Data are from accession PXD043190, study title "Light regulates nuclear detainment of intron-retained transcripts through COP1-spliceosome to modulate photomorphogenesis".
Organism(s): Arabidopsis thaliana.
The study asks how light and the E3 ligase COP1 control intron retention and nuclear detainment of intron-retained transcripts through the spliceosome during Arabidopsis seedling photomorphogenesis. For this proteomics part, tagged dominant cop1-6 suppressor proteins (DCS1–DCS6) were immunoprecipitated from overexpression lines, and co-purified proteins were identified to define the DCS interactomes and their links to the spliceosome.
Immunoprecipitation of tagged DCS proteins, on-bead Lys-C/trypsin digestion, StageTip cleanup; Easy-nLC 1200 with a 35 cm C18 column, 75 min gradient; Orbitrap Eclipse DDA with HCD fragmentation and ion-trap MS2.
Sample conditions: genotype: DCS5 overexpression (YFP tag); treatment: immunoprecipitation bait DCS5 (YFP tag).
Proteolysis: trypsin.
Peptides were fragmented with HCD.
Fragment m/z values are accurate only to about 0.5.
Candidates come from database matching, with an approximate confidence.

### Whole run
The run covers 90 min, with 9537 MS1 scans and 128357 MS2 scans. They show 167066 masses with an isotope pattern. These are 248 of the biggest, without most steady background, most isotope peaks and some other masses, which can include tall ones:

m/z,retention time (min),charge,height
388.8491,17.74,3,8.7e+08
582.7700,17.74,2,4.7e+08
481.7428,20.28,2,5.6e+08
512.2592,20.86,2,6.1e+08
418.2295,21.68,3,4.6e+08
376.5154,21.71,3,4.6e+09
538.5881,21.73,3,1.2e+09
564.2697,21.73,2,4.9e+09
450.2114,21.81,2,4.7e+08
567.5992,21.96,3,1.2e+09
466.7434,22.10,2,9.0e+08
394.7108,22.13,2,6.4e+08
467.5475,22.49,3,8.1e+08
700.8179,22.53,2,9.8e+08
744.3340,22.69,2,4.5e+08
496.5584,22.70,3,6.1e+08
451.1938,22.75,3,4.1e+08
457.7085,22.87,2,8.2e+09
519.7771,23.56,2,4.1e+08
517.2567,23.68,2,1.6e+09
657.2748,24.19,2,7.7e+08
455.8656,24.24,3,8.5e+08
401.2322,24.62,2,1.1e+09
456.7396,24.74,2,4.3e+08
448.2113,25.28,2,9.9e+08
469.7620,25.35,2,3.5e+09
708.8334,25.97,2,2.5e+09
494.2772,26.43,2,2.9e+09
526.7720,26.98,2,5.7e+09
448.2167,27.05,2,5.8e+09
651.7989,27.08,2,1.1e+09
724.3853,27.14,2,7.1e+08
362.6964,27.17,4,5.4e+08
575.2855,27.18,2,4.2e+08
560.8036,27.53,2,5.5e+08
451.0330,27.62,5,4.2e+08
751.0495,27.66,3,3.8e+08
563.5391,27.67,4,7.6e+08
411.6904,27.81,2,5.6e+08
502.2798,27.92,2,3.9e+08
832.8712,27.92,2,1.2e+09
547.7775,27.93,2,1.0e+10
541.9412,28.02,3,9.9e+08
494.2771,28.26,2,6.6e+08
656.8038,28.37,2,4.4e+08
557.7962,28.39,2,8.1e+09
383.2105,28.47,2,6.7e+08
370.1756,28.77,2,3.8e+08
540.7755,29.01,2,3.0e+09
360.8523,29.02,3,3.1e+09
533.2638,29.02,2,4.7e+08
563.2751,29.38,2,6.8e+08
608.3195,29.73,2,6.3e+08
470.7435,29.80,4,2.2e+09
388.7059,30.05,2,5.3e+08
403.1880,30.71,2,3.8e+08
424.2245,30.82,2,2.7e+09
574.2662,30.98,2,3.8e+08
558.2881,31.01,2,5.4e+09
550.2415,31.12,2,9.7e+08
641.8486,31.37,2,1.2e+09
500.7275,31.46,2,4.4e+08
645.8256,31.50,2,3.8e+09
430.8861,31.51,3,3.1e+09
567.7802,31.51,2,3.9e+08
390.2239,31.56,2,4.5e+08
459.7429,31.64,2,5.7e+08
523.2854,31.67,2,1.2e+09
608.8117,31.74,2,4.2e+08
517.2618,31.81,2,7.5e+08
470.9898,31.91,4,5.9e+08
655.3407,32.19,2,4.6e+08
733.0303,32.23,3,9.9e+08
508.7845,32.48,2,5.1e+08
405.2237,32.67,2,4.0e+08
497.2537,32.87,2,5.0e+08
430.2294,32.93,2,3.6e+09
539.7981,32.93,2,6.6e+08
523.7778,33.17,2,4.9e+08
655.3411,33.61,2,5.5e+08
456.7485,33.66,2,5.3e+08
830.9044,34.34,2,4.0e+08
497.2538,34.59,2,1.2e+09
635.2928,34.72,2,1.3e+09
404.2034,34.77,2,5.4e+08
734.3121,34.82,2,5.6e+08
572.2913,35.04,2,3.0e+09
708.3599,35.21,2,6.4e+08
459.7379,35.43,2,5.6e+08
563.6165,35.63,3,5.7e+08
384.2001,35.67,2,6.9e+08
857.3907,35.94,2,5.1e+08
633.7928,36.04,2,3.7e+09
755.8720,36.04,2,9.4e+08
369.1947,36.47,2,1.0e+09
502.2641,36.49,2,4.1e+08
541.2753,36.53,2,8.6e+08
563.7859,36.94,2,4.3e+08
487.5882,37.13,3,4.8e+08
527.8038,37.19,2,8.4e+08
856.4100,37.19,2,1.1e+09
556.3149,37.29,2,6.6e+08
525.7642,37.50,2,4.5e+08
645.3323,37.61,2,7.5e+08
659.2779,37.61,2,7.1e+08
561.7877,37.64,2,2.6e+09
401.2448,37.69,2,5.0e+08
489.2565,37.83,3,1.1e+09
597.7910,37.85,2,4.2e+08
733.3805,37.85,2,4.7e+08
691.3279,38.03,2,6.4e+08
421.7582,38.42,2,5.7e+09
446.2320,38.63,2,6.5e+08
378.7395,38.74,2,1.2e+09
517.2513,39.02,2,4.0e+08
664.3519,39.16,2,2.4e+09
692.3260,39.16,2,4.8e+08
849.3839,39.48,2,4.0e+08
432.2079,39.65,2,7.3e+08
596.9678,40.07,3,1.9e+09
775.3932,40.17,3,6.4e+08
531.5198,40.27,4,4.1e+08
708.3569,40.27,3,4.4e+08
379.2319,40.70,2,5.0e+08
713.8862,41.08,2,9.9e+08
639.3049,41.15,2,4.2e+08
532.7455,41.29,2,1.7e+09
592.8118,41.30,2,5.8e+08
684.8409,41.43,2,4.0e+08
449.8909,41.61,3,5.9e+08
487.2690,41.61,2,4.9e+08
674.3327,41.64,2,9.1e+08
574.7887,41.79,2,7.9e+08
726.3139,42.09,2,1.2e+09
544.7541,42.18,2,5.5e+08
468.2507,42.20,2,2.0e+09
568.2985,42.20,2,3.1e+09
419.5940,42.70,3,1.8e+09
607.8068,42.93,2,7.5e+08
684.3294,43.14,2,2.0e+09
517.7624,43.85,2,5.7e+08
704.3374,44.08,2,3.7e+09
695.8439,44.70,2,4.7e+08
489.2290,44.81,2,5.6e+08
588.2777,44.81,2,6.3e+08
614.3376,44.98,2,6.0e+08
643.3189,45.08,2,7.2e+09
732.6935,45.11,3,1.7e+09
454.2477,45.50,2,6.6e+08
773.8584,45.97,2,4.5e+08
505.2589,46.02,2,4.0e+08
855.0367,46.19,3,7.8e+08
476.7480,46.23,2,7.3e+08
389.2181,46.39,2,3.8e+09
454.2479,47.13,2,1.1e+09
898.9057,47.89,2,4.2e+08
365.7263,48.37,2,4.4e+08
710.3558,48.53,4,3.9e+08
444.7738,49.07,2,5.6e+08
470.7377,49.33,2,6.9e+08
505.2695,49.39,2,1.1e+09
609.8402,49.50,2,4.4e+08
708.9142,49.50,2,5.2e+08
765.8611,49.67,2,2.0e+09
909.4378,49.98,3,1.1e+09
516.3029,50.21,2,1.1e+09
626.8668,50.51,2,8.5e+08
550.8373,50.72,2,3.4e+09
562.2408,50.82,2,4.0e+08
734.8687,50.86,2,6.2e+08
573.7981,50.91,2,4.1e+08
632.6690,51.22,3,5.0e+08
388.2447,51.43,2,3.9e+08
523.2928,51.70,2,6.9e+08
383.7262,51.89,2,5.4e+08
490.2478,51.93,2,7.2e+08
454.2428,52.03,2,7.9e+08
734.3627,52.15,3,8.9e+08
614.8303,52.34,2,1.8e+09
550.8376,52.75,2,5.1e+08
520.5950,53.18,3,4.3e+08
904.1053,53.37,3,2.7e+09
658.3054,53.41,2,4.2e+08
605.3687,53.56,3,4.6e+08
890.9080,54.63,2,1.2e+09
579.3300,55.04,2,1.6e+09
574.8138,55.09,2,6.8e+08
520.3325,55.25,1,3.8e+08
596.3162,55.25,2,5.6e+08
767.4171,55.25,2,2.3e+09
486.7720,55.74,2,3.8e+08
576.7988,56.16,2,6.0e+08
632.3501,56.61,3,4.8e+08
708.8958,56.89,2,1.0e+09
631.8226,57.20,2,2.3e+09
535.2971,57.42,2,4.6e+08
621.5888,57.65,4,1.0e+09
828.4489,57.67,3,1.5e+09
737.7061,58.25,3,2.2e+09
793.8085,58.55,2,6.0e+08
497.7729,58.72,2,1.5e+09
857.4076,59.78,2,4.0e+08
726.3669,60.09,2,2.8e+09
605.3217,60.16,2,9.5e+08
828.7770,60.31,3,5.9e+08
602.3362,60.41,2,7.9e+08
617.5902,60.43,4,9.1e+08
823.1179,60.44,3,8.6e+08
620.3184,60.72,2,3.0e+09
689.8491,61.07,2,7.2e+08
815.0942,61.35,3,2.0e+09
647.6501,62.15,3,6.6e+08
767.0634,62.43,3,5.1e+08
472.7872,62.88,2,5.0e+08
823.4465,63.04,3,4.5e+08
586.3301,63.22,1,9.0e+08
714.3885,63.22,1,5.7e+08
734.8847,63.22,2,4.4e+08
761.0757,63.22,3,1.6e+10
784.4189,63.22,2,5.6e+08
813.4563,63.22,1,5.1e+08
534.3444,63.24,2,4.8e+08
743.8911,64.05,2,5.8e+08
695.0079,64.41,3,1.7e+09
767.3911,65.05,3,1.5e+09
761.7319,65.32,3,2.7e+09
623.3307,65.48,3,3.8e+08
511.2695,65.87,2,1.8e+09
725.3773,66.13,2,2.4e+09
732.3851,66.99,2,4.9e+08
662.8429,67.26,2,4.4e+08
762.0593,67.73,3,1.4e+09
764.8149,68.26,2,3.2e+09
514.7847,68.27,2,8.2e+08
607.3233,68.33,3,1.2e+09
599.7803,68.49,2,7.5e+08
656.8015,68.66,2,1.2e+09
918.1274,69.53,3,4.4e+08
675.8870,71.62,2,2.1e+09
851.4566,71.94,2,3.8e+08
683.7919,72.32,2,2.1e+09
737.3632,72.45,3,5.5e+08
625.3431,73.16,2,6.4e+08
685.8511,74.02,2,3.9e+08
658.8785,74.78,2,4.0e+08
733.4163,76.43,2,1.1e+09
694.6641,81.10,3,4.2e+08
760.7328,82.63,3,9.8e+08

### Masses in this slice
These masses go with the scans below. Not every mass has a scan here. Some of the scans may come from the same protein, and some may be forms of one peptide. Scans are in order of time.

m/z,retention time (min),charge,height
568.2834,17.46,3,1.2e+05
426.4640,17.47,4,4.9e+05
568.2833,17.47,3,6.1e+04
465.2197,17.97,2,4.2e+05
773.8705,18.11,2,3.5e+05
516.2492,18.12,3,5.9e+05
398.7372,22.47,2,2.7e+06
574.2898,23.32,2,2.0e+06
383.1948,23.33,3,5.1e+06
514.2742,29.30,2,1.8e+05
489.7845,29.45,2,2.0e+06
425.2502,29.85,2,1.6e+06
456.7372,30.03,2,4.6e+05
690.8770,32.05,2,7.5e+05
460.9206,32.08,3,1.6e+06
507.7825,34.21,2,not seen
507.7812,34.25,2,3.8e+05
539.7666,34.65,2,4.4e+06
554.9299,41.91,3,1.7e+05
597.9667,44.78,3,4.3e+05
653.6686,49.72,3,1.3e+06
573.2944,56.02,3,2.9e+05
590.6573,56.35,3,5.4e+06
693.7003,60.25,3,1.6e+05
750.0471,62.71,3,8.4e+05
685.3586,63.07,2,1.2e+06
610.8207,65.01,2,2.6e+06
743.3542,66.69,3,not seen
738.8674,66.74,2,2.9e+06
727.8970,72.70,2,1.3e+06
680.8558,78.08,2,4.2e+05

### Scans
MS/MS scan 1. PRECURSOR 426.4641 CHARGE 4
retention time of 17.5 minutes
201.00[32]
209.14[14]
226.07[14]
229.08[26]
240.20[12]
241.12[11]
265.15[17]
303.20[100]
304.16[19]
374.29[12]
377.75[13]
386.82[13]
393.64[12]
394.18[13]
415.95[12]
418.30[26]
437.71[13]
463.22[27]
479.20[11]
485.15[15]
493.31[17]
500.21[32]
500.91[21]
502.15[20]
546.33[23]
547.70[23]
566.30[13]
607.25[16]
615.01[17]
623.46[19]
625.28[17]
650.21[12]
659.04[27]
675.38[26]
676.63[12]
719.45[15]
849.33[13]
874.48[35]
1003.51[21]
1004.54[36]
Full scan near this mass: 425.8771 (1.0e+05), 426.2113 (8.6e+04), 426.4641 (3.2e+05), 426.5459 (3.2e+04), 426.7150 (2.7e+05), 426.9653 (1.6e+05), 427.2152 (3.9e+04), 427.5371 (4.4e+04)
Plausible peptides:
1) SVEAANKEAQEQDKR, 0.99
Annotation: 303.20 y2, 418.30 y3, 546.33 y4, 675.38 y5, 874.48 y7, 437.71 y7(2+), 1003.51 y8, 566.30 y9(2+), 623.46 y10(2+), 659.04 y11(2+), 493.31 y8-H2O(2+)

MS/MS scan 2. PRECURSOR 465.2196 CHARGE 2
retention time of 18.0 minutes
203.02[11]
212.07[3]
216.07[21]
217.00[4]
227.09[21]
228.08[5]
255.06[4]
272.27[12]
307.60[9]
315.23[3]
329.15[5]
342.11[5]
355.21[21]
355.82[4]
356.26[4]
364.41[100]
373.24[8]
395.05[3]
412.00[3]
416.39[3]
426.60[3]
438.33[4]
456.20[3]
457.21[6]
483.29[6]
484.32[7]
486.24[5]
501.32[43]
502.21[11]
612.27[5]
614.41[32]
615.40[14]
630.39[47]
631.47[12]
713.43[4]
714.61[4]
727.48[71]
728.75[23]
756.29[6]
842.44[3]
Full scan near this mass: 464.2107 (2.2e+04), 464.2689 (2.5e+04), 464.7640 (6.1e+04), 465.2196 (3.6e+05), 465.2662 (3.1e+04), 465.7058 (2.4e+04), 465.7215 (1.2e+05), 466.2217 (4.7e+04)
Plausible peptides:
1) SDPEQTPR, 0.99
Annotation: 272.27 y2, 373.24 y3, 501.32 y4, 630.39 y5, 727.48 y6, 364.41 y6(2+), 842.44 y7, 203.02 b2, 483.29 y4-H2O, 484.32 y4-NH3, 612.27 y5-H2O, 355.21 y3-H2O or y6-H2O(2+), 502.21 y4 isotope, 631.47 y5 isotope

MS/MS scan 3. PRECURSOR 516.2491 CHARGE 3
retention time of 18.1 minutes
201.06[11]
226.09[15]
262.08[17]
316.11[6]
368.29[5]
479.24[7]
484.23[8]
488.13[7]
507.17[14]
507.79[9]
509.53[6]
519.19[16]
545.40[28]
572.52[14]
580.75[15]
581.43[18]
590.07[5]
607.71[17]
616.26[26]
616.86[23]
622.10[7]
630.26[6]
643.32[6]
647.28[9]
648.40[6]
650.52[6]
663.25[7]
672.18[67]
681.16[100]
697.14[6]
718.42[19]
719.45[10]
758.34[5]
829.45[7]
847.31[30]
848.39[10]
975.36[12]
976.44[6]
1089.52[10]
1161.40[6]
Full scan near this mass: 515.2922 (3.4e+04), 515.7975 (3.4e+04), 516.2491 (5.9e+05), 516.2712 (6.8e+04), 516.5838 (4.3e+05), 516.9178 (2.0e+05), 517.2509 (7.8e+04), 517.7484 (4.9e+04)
Compared with scan 1, this peptide measures about 156.10 Da lighter. Shifted by that mass, divided by the ion's charge: that scan's y3 to 262.08 (y2 here), y5 to 519.19 (y4 here), y7 to 718.42 (y6 here), y8 to 847.31 (y7 here), y9(2+) to 488.13 (y8(2+) here).
Plausible peptides:
1) SVEAANKEAQEQDK, 0.99
Annotation: 262.08 y2, 519.19 y4, 647.28 y5, 718.42 y6, 847.31 y7, 975.36 y8, 488.13 y8(2+), 1089.52 y9, 545.40 y9(2+), 580.75 y10(2+), 616.26 y11(2+), 681.16 y12(2+), 316.11 b3, 829.45 b8, 643.32 b12(2+), 630.26 y5-NH3, 479.24 y8-H2O(2+), 672.18 y12-H2O(2+) or y12-NH3(2+), 719.45 y6 isotope, 848.39 y7 isotope, 976.44 y8 isotope

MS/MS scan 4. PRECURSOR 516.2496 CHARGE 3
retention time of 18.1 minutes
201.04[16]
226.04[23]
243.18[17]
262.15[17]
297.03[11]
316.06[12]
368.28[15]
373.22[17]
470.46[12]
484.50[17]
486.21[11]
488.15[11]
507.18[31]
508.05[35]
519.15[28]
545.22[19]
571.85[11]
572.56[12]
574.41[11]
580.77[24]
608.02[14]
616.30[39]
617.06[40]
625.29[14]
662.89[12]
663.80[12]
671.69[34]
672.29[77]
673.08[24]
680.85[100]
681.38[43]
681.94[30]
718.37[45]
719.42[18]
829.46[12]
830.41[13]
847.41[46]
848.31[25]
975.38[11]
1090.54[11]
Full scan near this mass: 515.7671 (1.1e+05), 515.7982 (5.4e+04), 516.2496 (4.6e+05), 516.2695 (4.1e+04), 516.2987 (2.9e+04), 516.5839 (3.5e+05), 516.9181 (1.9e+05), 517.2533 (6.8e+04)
Same precursor as scan 3 and at about the same time. Shared peaks include that scan's y6, y7, y8, y8(2+), y9(2+), y10(2+), y11(2+) and y12(2+).
Plausible peptides:
1) SVEAANKEAQEQDK, 0.99
Annotation: 262.15 y2, 519.15 y4, 718.37 y6, 847.41 y7, 975.38 y8, 488.15 y8(2+), 545.22 y9(2+), 580.77 y10(2+), 616.30 y11(2+), 680.85 y12(2+), 316.06 b3, 829.46 b8, 373.22 y3-NH3, 830.41 y7-NH3, 571.85 y10-H2O(2+), 719.42 y6 isotope, 848.31 y7 isotope

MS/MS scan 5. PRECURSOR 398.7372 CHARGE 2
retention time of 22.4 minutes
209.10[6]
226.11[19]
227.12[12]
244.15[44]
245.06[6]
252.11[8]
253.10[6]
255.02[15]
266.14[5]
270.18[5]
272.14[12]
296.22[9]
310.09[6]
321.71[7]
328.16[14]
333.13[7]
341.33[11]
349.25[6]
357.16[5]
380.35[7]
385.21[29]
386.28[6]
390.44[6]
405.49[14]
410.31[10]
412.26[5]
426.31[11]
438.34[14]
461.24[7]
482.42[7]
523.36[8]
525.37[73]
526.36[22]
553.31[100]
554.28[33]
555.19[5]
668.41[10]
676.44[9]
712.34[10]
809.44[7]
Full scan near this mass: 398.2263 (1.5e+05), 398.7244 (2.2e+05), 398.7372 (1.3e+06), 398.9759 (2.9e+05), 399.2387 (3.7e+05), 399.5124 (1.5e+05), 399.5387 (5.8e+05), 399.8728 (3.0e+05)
Plausible peptides:
1) DRLPAPK, 0.99
Annotation: 412.26 y4, 525.37 y5, 341.33 y6(2+), 272.14 b2, 385.21 b3, 482.42 b4, 553.31 b5, 226.11 y2-H2O, 255.02 b2-NH3, 357.16 a3, 244.15 y2 or a2, 386.28 b3 isotope, 526.36 y5 isotope, 554.28 b5 isotope

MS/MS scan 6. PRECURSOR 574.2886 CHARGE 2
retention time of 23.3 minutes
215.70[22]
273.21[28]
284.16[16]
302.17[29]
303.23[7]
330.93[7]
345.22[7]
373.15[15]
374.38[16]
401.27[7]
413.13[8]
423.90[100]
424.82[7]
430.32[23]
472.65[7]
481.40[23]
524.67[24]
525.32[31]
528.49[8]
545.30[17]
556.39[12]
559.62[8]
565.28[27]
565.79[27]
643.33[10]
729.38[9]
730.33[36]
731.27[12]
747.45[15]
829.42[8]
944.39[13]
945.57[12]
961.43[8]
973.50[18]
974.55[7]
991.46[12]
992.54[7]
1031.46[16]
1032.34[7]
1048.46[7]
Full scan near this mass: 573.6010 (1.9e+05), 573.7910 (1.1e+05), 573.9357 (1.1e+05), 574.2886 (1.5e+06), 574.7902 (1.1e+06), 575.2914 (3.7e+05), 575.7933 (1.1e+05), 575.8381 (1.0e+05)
Plausible peptides:
1) VSDVSDDVRR, 0.99
Annotation: 430.32 y3, 545.30 y4, 330.93 y5(2+), 747.45 y6, 374.38 y6(2+), 423.90 y7(2+), 961.43 y8, 481.40 y8(2+), 1048.46 y9, 302.17 b3, 401.27 b4, 973.50 b9, 643.33 y5-NH3, 729.38 y6-H2O, 730.33 y6-NH3, 829.42 y7-NH3, 944.39 y8-NH3, 1031.46 y9-NH3, 284.16 b3-H2O, 373.15 a4, 565.28 prec-H2O(2+), 731.27 y6-NH3 isotope, 974.55 b9 isotope, 1032.34 y9-NH3 isotope

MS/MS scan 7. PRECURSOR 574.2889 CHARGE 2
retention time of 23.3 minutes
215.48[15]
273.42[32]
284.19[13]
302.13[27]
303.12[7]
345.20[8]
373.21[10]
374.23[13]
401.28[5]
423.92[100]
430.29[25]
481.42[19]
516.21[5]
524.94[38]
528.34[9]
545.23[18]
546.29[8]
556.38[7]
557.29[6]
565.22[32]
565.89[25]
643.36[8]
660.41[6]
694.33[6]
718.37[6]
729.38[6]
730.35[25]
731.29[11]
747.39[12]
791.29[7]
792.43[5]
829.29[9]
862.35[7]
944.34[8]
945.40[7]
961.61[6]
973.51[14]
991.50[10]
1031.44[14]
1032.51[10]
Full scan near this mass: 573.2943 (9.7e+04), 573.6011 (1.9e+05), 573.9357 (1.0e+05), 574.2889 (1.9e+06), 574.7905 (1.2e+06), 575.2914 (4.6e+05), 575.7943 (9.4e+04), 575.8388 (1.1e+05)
The same precursor as scan 6 and at about the same time. The peaks in common include scan 6's b9, y3, y4, y6, y6(2+), y7(2+), y8 and y8(2+).
Plausible peptides:
1) VSDVSDDVRR, 0.99
Annotation: 430.29 y3, 545.23 y4, 660.41 y5, 747.39 y6, 374.23 y6(2+), 423.92 y7(2+), 961.61 y8, 481.42 y8(2+), 524.94 y9(2+), 302.13 b3, 401.28 b4, 718.37 b7, 973.51 b9, 528.34 y4-NH3, 643.36 y5-NH3, 729.38 y6-H2O, 730.35 y6-NH3, 1031.44 y9-NH3, 284.19 b3-H2O, 373.21 a4, 565.22 prec-H2O(2+), 546.29 y4 isotope, 731.29 y6-NH3 isotope, 1032.51 y9-NH3 isotope

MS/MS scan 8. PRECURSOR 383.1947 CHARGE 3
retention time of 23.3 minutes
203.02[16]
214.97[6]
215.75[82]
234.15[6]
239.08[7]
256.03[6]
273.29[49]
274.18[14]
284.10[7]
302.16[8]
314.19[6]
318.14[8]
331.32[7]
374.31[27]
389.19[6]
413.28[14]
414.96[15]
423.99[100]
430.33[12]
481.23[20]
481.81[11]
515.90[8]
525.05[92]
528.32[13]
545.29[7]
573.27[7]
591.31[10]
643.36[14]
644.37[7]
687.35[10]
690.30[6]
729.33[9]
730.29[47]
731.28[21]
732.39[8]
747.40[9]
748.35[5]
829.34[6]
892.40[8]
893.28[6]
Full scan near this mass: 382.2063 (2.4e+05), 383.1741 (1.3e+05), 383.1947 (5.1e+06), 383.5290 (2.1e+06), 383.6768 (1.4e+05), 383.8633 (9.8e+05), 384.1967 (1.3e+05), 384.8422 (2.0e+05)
The same neutral mass as scan 6, in a different charge state and at about the same time. The peaks in common include that scan's y3, y4, y6, y6(2+), y7(2+) and y8(2+).
Plausible peptides:
1) VSDVSDDVRR, 0.99
Annotation: 331.32 y2, 430.33 y3, 215.75 y3(2+), 545.29 y4, 273.29 y4(2+), 747.40 y6, 374.31 y6(2+), 423.99 y7(2+), 481.23 y8(2+), 525.05 y9(2+), 314.19 y2-NH3, 413.28 y3-NH3, 528.32 y4-NH3, 643.36 y5-NH3, 414.96 y7-H2O(2+), 515.90 y9-H2O(2+), 284.10 b3-H2O, 302.16 b3 or b6(2+), 644.37 y5-NH3 isotope, 748.35 y6 isotope

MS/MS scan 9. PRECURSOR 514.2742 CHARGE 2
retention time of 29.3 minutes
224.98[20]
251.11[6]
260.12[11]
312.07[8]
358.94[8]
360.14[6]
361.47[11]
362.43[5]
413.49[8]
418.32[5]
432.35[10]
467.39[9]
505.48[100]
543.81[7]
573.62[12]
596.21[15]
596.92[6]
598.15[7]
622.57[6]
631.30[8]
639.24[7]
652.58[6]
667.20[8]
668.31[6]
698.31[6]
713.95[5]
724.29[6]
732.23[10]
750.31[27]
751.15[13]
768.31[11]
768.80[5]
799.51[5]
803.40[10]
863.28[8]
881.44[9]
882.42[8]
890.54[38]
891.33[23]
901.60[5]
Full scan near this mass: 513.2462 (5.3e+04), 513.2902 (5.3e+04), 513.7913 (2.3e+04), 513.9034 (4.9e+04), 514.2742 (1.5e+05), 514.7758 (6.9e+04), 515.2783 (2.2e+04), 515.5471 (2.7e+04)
Plausible peptides:
1) HSELEATLK, 0.99
Annotation: 260.12 y2, 361.47 y3, 432.35 y4, 803.40 y7, 890.54 y8, 224.98 b2, 467.39 b4, 596.21 b5, 667.20 b6, 768.31 b7, 881.44 b8, 750.31 b7-H2O, 863.28 b8-H2O, 639.24 a6, 505.48 prec-H2O(2+), 751.15 b7-H2O isotope

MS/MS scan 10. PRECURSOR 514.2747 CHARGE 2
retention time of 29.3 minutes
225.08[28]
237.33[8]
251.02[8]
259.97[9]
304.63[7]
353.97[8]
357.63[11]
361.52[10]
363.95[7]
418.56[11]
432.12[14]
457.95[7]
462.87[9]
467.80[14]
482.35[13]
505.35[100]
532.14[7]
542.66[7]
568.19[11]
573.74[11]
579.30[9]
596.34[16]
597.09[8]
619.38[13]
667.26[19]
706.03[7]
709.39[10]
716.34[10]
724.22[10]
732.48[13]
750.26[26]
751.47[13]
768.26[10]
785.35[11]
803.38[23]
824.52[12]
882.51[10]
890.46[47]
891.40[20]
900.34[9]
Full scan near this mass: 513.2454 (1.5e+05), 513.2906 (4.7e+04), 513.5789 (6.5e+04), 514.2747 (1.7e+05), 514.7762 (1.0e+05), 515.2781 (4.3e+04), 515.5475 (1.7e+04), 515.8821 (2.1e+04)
The same precursor as scan 9 and at about the same time. Recurring here: scan 9's b2, b5, b6, b7, y2, y4, y7 and y8.
Plausible peptides:
1) HSELEATLK, 0.99
Annotation: 259.97 y2, 432.12 y4, 803.38 y7, 890.46 y8, 225.08 b2, 353.97 b3, 596.34 b5, 667.26 b6, 768.26 b7, 785.35 y7-H2O, 750.26 b7-H2O, 505.35 prec-H2O(2+), 891.40 y8 isotope

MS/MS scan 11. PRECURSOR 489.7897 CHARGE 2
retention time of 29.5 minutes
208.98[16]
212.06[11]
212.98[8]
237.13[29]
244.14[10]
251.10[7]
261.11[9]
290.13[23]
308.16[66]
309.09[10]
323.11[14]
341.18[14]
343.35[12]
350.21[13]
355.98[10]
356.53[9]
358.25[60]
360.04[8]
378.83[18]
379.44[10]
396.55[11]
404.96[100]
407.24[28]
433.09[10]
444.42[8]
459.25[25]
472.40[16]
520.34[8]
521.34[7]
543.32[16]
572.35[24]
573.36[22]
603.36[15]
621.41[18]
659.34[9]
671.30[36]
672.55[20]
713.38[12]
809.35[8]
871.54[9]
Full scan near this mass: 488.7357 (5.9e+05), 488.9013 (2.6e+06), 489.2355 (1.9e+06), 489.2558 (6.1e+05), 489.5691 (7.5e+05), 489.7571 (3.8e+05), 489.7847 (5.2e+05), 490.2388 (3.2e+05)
Plausible peptides:
1) GIHVITPNK, 0.99
Annotation: 261.11 y2, 358.25 y3, 459.25 y4, 572.35 y5, 671.30 y6, 404.96 y7(2+), 308.16 b3, 407.24 b4, 520.34 b5, 621.41 b6, 360.04 b7(2+), 244.14 y2-NH3, 341.18 y3-NH3, 290.13 b3-H2O, 603.36 b6-H2O

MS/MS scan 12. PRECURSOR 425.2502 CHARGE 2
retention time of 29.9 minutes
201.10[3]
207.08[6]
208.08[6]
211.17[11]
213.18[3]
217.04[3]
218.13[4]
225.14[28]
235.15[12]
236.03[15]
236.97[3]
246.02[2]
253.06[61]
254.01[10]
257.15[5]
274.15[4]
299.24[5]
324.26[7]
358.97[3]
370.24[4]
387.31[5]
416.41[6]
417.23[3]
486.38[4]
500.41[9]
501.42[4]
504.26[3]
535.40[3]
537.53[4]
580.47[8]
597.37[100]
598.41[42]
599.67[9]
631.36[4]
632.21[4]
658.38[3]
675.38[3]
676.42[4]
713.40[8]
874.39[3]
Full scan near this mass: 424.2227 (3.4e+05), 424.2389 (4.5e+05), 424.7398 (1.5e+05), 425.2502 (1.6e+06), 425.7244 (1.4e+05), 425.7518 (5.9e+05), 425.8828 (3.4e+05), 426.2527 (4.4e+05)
Plausible peptides:
1) DHPLIVR, 0.90
Annotation: 274.15 y2, 387.31 y3, 500.41 y4, 597.37 y5, 299.24 y5(2+), 253.06 b2, 675.38 b6, 257.15 y2-NH3, 370.24 y3-NH3, 580.47 y5-NH3, 235.15 b2-H2O, 236.03 b2-NH3, 225.14 a2, 416.41 prec-H2O(2+), 501.42 y4 isotope, 598.41 y5 isotope

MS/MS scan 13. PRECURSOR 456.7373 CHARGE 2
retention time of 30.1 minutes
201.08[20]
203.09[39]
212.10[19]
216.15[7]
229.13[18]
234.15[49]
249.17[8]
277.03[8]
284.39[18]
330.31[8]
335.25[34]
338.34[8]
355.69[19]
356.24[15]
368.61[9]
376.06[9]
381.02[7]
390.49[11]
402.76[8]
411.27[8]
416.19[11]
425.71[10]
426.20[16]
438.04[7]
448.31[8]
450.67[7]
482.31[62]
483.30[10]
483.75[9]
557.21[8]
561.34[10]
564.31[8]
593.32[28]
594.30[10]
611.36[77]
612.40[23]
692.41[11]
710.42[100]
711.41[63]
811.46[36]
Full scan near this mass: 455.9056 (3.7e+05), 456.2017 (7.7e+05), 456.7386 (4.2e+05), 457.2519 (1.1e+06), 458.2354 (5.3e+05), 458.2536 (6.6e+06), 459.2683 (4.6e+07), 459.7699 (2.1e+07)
Plausible peptides:
1) TTVEFTSK, 0.99
Annotation: 234.15 y2, 335.25 y3, 482.31 y4, 611.36 y5, 710.42 y6, 355.69 y6(2+), 811.46 y7, 203.09 b2, 216.15 y2-H2O, 593.32 y5-H2O, 692.41 y6-H2O, 483.30 y4 isotope, 612.40 y5 isotope

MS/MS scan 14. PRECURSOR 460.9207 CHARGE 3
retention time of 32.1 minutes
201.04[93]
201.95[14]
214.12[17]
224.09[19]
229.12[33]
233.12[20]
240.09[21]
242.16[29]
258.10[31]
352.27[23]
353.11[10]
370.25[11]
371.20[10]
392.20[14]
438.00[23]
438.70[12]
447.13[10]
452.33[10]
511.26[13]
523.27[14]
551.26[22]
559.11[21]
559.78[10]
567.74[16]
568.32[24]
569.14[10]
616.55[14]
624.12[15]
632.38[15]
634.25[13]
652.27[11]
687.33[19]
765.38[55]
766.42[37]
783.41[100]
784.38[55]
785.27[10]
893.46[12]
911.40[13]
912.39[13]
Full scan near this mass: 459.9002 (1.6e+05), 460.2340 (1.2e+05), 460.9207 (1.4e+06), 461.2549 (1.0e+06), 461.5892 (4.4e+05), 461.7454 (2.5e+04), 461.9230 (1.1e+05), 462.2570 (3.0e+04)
Plausible peptides:
1) VEQLKPGTTGHTL, 0.99
Annotation: 233.12 y2, 370.25 y3, 214.12 y4(2+), 783.41 y8, 392.20 y8(2+), 911.40 y9, 229.12 b2, 352.27 y3-H2O, 452.33 b4-H2O, 616.55 b12-H2O(2+), 201.04 a2, 784.38 y8 isotope

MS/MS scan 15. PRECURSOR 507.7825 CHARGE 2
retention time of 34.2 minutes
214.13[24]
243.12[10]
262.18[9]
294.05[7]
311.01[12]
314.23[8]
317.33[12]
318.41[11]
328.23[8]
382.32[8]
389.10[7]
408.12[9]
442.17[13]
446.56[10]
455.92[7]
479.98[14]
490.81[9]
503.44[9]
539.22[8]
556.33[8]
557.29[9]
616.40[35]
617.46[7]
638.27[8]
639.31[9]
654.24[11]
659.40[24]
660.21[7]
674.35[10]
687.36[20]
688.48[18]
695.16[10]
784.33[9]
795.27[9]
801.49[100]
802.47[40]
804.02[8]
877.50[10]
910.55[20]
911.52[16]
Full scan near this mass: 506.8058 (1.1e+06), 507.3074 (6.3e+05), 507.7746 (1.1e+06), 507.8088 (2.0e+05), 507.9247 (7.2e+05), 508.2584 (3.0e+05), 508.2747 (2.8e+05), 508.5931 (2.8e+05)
Plausible peptides:
1) NVNAGLEAVK, 0.99
Annotation: 317.33 y3, 616.40 y6, 687.36 y7, 801.49 y8, 214.13 b2, 328.23 b3, 382.32 b4-NH3, 617.46 y6 isotope, 802.47 y8 isotope

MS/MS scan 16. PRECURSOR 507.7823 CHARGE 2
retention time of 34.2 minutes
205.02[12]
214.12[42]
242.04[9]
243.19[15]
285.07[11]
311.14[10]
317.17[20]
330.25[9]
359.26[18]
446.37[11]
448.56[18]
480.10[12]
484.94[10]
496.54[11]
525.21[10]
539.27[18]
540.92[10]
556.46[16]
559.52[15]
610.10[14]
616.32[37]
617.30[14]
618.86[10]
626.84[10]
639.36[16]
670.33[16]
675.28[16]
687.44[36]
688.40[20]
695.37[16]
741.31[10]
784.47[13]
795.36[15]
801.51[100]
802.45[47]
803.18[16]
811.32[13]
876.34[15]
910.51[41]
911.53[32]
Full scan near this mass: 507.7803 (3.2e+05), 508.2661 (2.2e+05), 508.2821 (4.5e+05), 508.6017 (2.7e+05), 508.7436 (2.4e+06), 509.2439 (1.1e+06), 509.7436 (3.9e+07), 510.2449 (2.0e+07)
Same precursor as scan 15 and at about the same time. Recurring here: scan 15's b2, y3, y6, y7 and y8.
Plausible peptides:
1) NVNAGLEAVK, 0.99
Annotation: 317.17 y3, 446.37 y4, 559.52 y5, 616.32 y6, 687.44 y7, 801.51 y8, 214.12 b2, 784.47 y8-NH3, 311.14 b3-NH3, 670.33 y7-NH3 or a7, 617.30 y6 isotope, 688.40 y7 isotope, 802.45 y8 isotope

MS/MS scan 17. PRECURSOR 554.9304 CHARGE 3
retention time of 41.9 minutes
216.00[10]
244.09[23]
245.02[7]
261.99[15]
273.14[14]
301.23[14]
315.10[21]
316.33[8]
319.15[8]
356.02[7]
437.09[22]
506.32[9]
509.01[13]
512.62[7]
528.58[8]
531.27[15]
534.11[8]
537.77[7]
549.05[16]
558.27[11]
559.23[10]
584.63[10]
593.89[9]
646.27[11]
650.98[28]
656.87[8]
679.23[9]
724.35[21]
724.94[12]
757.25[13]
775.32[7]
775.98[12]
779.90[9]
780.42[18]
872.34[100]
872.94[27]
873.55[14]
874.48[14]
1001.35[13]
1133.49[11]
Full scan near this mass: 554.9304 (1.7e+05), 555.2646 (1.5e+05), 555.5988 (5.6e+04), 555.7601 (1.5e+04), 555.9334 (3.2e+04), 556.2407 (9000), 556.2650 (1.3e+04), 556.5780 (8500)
Plausible peptides:
1) NTFNWKPEDTDAPK, 0.99
Annotation: 244.09 y2, 315.10 y3, 531.27 y5, 646.27 y6, 775.32 y7, 872.34 y8, 437.09 y8(2+), 593.89 y10(2+), 650.98 y11(2+), 724.35 y12(2+), 216.00 b2, 509.01 b8(2+), 757.25 y7-H2O, 549.05 prec-H2O(3+)

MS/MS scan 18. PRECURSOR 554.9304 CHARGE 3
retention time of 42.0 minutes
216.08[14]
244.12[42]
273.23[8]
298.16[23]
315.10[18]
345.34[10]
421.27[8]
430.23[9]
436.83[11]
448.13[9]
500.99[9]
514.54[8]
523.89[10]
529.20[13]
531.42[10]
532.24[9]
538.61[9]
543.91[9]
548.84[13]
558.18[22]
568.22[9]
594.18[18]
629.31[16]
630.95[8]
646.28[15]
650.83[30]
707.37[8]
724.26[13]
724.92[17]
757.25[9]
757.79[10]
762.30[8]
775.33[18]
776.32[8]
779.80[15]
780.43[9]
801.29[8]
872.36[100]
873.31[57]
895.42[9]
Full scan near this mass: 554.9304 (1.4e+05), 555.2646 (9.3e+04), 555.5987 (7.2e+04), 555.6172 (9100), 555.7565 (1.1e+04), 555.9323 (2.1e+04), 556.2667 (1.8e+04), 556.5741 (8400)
The same precursor as scan 17 and at about the same time. Recurring here: that scan's y2, y3, y6, y7, y8, y8(2+), y11(2+) and y12(2+).
Plausible peptides:
1) NTFNWKPEDTDAPK, 0.99
Annotation: 244.12 y2, 315.10 y3, 430.23 y4, 646.28 y6, 775.33 y7, 872.36 y8, 436.83 y8(2+), 650.83 y11(2+), 724.26 y12(2+), 216.08 b2, 298.16 y3-NH3, 776.32 y7 isotope, 873.31 y8 isotope

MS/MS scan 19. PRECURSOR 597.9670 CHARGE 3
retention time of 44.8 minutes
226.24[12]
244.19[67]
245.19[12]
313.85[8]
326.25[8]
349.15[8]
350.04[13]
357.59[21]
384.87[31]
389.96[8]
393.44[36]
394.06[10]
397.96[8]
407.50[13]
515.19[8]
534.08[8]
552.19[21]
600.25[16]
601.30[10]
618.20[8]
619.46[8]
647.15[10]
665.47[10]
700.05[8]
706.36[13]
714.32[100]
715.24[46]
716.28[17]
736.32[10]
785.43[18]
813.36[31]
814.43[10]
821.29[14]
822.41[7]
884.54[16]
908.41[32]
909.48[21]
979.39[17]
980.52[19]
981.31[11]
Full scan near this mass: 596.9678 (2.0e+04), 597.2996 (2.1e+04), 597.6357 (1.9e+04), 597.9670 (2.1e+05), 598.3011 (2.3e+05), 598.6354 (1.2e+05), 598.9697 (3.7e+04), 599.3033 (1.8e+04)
Plausible peptides:
1) SLRQDNVASDSDFIPK, 0.99
Annotation: 244.19 y2, 619.46 y5, 706.36 y6, 821.29 y7, 908.41 y8, 979.39 y9, 600.25 b5, 714.32 b6, 357.59 b6(2+), 813.36 b7, 407.50 b7(2+), 884.54 b8, 785.43 a7, 715.24 b6 isotope, 814.43 b7 isotope, 822.41 y7 isotope, 909.48 y8 isotope

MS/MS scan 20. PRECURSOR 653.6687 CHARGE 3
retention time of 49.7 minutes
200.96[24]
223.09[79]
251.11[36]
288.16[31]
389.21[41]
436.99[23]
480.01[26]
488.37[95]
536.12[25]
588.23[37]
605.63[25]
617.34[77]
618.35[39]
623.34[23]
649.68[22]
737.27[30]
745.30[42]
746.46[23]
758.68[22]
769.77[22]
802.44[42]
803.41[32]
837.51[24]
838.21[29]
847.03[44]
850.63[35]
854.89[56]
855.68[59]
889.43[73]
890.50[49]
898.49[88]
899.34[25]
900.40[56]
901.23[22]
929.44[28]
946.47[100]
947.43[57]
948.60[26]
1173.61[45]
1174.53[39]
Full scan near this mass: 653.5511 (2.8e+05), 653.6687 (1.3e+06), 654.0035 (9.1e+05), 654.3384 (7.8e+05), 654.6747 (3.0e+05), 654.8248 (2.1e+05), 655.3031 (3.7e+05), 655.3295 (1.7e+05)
Plausible peptides:
1) YSGLEHVNIGSGQEVTIR, 0.99
Annotation: 288.16 y2, 389.21 y3, 488.37 y4, 617.34 y5, 745.30 y6, 802.44 y7, 889.43 y8, 946.47 y9, 1173.61 y11, 769.77 y14(2+), 854.89 y16(2+), 898.49 y17(2+), 251.11 b2, 900.40 b8, 536.12 b10(2+), 929.44 y9-NH3, 223.09 a2, 618.35 y5 isotope, 746.46 y6 isotope, 890.50 y8 isotope, 901.23 b8 isotope, 947.43 y9 isotope, 1174.53 y11 isotope

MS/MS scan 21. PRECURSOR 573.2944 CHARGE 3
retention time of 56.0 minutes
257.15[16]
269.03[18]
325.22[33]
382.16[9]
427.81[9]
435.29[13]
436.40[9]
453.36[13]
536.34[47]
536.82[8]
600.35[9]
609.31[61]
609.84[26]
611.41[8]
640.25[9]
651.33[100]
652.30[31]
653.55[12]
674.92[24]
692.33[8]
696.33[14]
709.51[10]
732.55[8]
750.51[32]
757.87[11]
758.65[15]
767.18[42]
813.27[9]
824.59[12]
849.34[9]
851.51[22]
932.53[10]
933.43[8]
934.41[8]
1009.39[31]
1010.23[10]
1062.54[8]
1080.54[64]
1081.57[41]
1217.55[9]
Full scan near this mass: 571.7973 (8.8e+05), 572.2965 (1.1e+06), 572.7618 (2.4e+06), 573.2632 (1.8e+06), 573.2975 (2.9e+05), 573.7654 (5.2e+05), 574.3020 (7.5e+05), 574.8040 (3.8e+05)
Plausible peptides:
1) ANAIMHAGTTVDTFLR, 0.99
Annotation: 435.29 y3, 536.34 y4, 651.33 y5, 750.51 y6, 851.51 y7, 1009.39 y9, 1080.54 y10, 1217.55 y11, 609.31 y11(2+), 674.92 y12(2+), 767.18 y14(2+), 257.15 b3, 1062.54 y10-H2O, 600.35 y11-H2O(2+), 757.87 y14-H2O(2+), 692.33 b7-NH3, 652.30 y5 isotope, 1010.23 y9 isotope, 1081.57 y10 isotope

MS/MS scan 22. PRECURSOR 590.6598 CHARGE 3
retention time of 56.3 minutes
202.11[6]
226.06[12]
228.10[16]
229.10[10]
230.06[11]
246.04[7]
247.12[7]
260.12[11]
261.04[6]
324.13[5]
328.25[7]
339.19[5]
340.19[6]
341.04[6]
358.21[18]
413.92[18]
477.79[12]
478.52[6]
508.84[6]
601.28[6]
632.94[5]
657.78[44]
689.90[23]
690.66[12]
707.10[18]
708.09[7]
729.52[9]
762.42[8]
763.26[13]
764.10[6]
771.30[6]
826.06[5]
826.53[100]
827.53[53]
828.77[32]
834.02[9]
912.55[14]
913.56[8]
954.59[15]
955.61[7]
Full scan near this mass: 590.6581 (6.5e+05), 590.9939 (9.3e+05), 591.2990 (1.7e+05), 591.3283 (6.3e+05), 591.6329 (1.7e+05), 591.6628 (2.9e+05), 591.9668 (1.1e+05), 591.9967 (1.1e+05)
Plausible peptides:
1) NDQVDLMKPGATVILR, 0.99
Annotation: 601.28 y5, 729.52 y7, 826.53 y8, 413.92 y8(2+), 954.59 y9, 477.79 y9(2+), 657.78 y12(2+), 707.10 y13(2+), 230.06 b2, 358.21 b3, 340.19 b3-H2O, 341.04 b3-NH3, 202.11 a2, 827.53 y8 isotope, 955.61 y9 isotope

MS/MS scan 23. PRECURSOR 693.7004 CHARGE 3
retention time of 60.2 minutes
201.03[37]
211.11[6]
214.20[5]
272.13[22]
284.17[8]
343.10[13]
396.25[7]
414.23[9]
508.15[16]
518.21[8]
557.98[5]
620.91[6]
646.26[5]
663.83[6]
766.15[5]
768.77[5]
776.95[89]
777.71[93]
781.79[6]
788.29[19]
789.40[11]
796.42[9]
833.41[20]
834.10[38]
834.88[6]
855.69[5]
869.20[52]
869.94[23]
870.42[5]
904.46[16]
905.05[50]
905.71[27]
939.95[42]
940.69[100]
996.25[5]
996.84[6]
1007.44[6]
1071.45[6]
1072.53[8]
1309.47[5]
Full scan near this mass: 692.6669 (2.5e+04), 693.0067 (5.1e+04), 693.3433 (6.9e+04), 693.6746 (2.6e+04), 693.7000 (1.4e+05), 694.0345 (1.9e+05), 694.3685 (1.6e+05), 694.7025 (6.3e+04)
Plausible peptides:
1) SLAAALPESSRPLYDGLYR, 0.90
Annotation: 508.15 y4, 663.83 y11(2+), 776.95 y13(2+), 518.21 y13(3+), 833.41 y14(2+), 869.20 y15(2+), 904.46 y16(2+), 939.95 y17(2+), 201.03 b2, 272.13 b3, 343.10 b4, 414.23 b5, 396.25 b5-H2O

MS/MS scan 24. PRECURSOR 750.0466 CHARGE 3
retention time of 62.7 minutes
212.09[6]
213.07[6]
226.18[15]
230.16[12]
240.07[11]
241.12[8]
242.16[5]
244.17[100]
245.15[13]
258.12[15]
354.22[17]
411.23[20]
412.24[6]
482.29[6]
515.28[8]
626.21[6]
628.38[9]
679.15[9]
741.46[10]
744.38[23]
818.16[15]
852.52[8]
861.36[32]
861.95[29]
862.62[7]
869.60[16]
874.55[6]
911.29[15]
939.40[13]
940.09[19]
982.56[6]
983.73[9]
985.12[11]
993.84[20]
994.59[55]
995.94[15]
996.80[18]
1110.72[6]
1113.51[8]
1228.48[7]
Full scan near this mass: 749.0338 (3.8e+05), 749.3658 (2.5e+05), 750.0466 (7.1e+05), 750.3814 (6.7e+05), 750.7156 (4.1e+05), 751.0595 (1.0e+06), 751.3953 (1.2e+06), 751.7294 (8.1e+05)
Plausible peptides:
1) QELGVSYDMDQIQLIRDPK, 0.99
Annotation: 244.17 y2, 515.28 y4, 628.38 y5, 741.46 y6, 869.60 y7, 982.56 y8, 1110.72 y9, 679.15 y11(2+), 818.16 y13(2+), 861.36 y14(2+), 911.29 y15(2+), 939.40 y16(2+), 995.94 y17(2+), 258.12 b2, 226.18 y2-H2O, 240.07 b2-H2O, 354.22 b3-NH3, 411.23 b4-NH3, 230.16 a2, 852.52 y7-NH3 or y14-H2O(2+), 744.38 prec-H2O(3+), 412.24 b4-NH3 isotope

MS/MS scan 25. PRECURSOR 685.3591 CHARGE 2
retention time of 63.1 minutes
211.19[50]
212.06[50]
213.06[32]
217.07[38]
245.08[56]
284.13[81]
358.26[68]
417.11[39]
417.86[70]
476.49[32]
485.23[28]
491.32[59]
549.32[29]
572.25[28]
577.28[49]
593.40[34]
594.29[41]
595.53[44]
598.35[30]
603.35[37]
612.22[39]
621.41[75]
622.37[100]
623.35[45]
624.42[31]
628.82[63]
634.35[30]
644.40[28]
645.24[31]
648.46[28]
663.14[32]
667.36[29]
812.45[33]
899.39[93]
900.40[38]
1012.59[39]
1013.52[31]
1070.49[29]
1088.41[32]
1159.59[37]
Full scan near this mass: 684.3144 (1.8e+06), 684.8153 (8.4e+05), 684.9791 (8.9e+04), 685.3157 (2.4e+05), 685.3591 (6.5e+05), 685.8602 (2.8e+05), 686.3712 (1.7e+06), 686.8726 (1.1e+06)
Plausible peptides:
1) LPFLSGSVDAVHAG, 0.99
Annotation: 284.13 y3, 812.45 y9, 899.39 y10, 1012.59 y11, 1159.59 y12, 628.82 y13(2+), 211.19 b2, 358.26 b3, 598.35 b6-NH3, 900.40 y10 isotope, 1013.52 y11 isotope

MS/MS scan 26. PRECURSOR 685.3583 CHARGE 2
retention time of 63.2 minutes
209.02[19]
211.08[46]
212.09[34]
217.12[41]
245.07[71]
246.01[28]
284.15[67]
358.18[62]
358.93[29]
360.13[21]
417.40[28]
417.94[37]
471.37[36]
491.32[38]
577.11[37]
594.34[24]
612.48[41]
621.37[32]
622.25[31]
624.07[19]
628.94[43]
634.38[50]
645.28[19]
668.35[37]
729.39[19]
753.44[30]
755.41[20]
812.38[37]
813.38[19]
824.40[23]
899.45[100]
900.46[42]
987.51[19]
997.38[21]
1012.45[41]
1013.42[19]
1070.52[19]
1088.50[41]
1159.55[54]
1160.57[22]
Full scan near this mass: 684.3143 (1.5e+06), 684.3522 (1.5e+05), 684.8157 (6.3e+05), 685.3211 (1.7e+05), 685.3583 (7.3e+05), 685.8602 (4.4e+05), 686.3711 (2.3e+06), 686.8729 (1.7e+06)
The same precursor as scan 25 and at about the same time. Shared peaks include scan 25's b2, b3, y3, y9, y10, y11, y12 and y13(2+).
Plausible peptides:
1) LPFLSGSVDAVHAG, 0.99
Annotation: 284.15 y3, 668.35 y7, 755.41 y8, 812.38 y9, 899.45 y10, 1012.45 y11, 1159.55 y12, 628.94 y13(2+), 211.08 b2, 358.18 b3, 471.37 b4, 987.51 b10, 612.48 b12(2+), 813.38 y9 isotope, 900.46 y10 isotope, 1013.42 y11 isotope, 1160.57 y12 isotope

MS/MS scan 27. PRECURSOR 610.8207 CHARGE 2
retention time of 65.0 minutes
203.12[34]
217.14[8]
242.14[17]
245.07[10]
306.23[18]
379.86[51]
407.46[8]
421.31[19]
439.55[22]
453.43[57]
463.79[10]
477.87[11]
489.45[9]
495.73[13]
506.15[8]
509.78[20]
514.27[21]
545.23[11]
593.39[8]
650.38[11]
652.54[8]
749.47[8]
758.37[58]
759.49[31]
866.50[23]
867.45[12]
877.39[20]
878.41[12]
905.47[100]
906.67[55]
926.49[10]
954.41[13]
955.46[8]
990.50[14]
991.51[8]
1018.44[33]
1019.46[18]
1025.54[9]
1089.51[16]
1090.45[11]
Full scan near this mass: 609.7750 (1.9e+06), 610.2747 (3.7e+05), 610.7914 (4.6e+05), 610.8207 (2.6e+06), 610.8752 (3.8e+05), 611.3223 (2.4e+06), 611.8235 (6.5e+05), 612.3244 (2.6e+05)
Plausible peptides:
1) LRDEPM(ox)FLAL, 0.99
Annotation: 203.12 y2, 514.27 b4, 306.23 b5(2+), 758.37 b6, 379.86 b6(2+), 905.47 b7, 453.43 b7(2+), 1018.44 b8, 509.78 b8(2+), 1089.51 b9, 593.39 b5-H2O, 242.14 a2, 877.39 a7, 990.50 a8, 545.23 b9(2+) or y9-H2O(2+), 759.49 b6 isotope, 1019.46 b8 isotope, 1090.45 b9 isotope

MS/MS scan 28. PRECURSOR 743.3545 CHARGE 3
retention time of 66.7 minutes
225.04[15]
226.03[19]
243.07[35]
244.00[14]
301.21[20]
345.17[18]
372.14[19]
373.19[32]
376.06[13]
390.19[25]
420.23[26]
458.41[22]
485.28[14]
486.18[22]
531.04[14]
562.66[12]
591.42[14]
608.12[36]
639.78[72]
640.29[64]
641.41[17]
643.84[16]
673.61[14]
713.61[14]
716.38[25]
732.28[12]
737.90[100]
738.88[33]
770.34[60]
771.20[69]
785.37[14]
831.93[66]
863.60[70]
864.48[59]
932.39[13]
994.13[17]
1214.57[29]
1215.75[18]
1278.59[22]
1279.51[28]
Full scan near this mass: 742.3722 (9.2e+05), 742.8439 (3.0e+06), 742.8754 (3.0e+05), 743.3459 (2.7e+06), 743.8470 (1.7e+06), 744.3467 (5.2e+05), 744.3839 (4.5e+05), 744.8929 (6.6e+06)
Plausible peptides:
1) QNFIWGGFPGPEKEFEM(ox)AK, 0.98
Annotation: 770.34 y6, 562.66 y9(2+), 591.42 y10(2+), 1278.59 y11, 639.78 y11(2+), 713.61 y12(2+), 863.60 y15(2+), 243.07 b2, 390.19 b3, 345.17 b5(2+), 225.04 b2-H2O, 226.03 b2-NH3, 372.14 b3-H2O, 373.19 b3-NH3, 485.28 b4-H2O, 486.18 b4-NH3, 785.37 b7-H2O or b14-H2O(2+), 932.39 b16(2+) or b8-H2O

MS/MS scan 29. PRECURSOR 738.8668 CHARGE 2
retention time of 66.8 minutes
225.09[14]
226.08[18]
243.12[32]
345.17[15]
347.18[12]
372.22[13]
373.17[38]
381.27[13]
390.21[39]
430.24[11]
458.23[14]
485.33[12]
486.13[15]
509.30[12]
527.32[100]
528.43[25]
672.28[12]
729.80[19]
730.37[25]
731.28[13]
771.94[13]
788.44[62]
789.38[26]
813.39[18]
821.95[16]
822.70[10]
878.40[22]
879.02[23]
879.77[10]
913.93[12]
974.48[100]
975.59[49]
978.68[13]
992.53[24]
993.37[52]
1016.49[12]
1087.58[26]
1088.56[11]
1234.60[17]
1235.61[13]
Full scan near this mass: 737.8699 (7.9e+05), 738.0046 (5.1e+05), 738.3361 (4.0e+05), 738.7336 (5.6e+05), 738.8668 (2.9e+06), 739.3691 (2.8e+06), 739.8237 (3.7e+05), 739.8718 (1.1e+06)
Relative to scan 28, this peptide measures about 751.32 Da lighter. Shared peaks include scan 28's b2 and b3. Shifted by that mass: scan 28's y11 to 527.32 (y5 here).
Plausible peptides:
1) QNFIWGGFPGPEK, 0.99
Annotation: 430.24 y4, 527.32 y5, 788.44 y8, 974.48 y9, 1087.58 y10, 1234.60 y11, 243.12 b2, 390.21 b3, 509.30 y5-H2O, 225.09 b2-H2O, 226.08 b2-NH3, 372.22 b3-H2O, 485.33 b4-H2O, 486.13 b4-NH3, 672.28 b5-NH3, 373.17 y3 or b3-NH3, 729.80 prec-H2O(2+), 528.43 y5 isotope, 789.38 y8 isotope, 975.59 y9 isotope, 1088.56 y10 isotope, 1235.61 y11 isotope

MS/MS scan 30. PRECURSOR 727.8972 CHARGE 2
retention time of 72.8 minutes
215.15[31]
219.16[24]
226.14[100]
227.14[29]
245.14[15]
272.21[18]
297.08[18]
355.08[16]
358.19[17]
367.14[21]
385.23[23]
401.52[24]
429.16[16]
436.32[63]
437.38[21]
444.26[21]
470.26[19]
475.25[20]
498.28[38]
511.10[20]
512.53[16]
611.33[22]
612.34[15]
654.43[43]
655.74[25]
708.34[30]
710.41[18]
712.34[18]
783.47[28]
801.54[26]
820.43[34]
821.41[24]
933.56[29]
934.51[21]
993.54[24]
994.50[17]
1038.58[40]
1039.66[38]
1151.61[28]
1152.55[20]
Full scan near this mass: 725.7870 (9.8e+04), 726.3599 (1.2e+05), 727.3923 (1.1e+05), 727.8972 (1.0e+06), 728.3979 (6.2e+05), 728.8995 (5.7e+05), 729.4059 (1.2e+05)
Plausible peptides:
1) FAPQPIPESALLTA, 0.70
2) something else, 0.30
Annotation: 801.54 y8, 219.16 b2, 444.26 b4, 654.43 b6, 1038.58 b10, 1151.61 b11, 470.26 y5-H2O, 783.47 y8-H2O, 1152.55 b11 isotope

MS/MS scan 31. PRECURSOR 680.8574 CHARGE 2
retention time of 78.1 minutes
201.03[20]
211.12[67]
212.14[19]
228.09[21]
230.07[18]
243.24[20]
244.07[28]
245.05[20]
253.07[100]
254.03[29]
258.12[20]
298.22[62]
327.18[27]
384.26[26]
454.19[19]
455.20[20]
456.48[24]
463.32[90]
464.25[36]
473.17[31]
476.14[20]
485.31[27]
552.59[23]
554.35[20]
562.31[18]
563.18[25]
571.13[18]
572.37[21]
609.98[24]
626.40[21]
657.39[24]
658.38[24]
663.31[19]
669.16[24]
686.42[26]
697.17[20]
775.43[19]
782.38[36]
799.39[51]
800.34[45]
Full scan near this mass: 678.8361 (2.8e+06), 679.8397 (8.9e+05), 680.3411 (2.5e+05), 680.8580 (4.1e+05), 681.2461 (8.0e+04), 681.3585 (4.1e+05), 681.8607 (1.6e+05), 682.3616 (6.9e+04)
Plausible peptides:
1) AADSAGVNIVPISF, 0.99
Annotation: 253.07 y2, 463.32 y4, 562.31 y5, 258.12 b3, 473.17 b6, 572.37 b7, 686.42 b8, 799.39 b9, 657.39 y6-H2O, 327.18 b4-H2O, 455.20 b6-H2O, 554.35 b7-H2O, 782.38 b9-NH3, 230.07 a3, 464.25 y4 isotope

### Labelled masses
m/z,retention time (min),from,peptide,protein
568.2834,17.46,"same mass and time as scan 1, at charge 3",SVEAANKEAQEQDKR,Transmembrane protein (A0A5S9XJV4)
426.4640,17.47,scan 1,SVEAANKEAQEQDKR,Transmembrane protein (A0A5S9XJV4)
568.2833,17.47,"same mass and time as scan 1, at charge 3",SVEAANKEAQEQDKR,Transmembrane protein (A0A5S9XJV4)
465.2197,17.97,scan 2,SDPEQTPR,RPN2A (or a close relative)
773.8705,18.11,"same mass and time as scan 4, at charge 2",SVEAANKEAQEQDK,Transmembrane protein (A0A5S9XJV4)
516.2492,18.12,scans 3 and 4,SVEAANKEAQEQDK,Transmembrane protein (A0A5S9XJV4)
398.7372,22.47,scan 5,DRLPAPK,RPN2A (or a close relative)
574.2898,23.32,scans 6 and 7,VSDVSDDVRR,RPN2A (or a close relative)
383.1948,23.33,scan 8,VSDVSDDVRR,RPN2A (or a close relative)
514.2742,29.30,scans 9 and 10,HSELEATLK,hypothetical protein (A0A7G2DRC6)
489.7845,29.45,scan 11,GIHVITPNK,AKHSDH2
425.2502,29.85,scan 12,DHPLIVR,AKHSDH2
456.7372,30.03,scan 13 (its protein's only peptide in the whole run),TTVEFTSK,SPP3B (rests on one peptide)
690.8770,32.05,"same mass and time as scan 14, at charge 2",VEQLKPGTTGHTL,At4g28440
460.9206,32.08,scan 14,VEQLKPGTTGHTL,At4g28440
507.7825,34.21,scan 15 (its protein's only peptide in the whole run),NVNAGLEAVK,Short-chain dehydrogenase/reductase (A0A7G2FIU9) (rests on one peptide)
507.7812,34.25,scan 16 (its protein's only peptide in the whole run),NVNAGLEAVK,Short-chain dehydrogenase/reductase (A0A7G2FIU9) (rests on one peptide)
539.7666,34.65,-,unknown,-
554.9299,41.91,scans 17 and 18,NTFNWKPEDTDAPK,VAD1
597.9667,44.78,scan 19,SLRQDNVASDSDFIPK,FTSH11
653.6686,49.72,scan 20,YSGLEHVNIGSGQEVTIR,GER1
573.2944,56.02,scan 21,ANAIMHAGTTVDTFLR,RPN2A (or a close relative)
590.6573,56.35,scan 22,NDQVDLMKPGATVILR,At4g28440
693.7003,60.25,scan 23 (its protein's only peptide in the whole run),SLAAALPESSRPLYDGLYR,At3g44820 (rests on one peptide)
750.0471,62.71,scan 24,QELGVSYDMDQIQLIRDPK,DAPB1
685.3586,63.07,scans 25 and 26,LPFLSGSVDAVHAG,At1g78140
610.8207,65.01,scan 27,LRDEPM(ox)FLAL,TIF3C1
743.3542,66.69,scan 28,QNFIWGGFPGPEKEFEM(ox)AK,At1g78140
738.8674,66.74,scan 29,QNFIWGGFPGPEK,At1g78140
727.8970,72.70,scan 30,FAPQPIPESALLTA (uncertain),"GER1, if the peptide is right"
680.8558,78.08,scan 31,AADSAGVNIVPISF,DAPB1

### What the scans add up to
- Scans 1, 3 and 4: 2 peptides of Transmembrane protein (C24_LOCUS15394, A0A5S9XJV4). These scans cover residues 163-177 of its 181 residues.
- Scans 2, 5, 6, 7, 8 and 21: 4 peptides of 26S proteasome non-ATPase regulatory subunit 1 homolog A (RPN2A, O48844). These scans cover residues 273-279, 381-396, 617-626 and 638-645 of its 1004 residues. Each could also come from a close relative.
- Scans 11 and 12: 2 peptides of Bifunctional aspartokinase/homoserine dehydrogenase 2, chloroplastic (AKHSDH2, O81852). These scans cover residues 665-673 and 882-888 of its 916 residues.
- Scans 14 and 22: 2 peptides of Uncharacterized protein At4g28440 (At4g28440, O49453). These scans cover residues 25-37 and 87-102 of its 153 residues.
- Scans 24 and 31: 2 peptides of 4-hydroxy-tetrahydrodipicolinate reductase 1, chloroplastic (DAPB1, O80574). These scans cover residues 91-104 and 249-267 of its 347 residues.
- Scans 25, 26, 28 and 29: 3 peptides of Uncharacterized methyltransferase At1g78140, chloroplastic (At1g78140, Q8LBV4). These scans cover residues 157-175 and 248-261 of its 355 residues.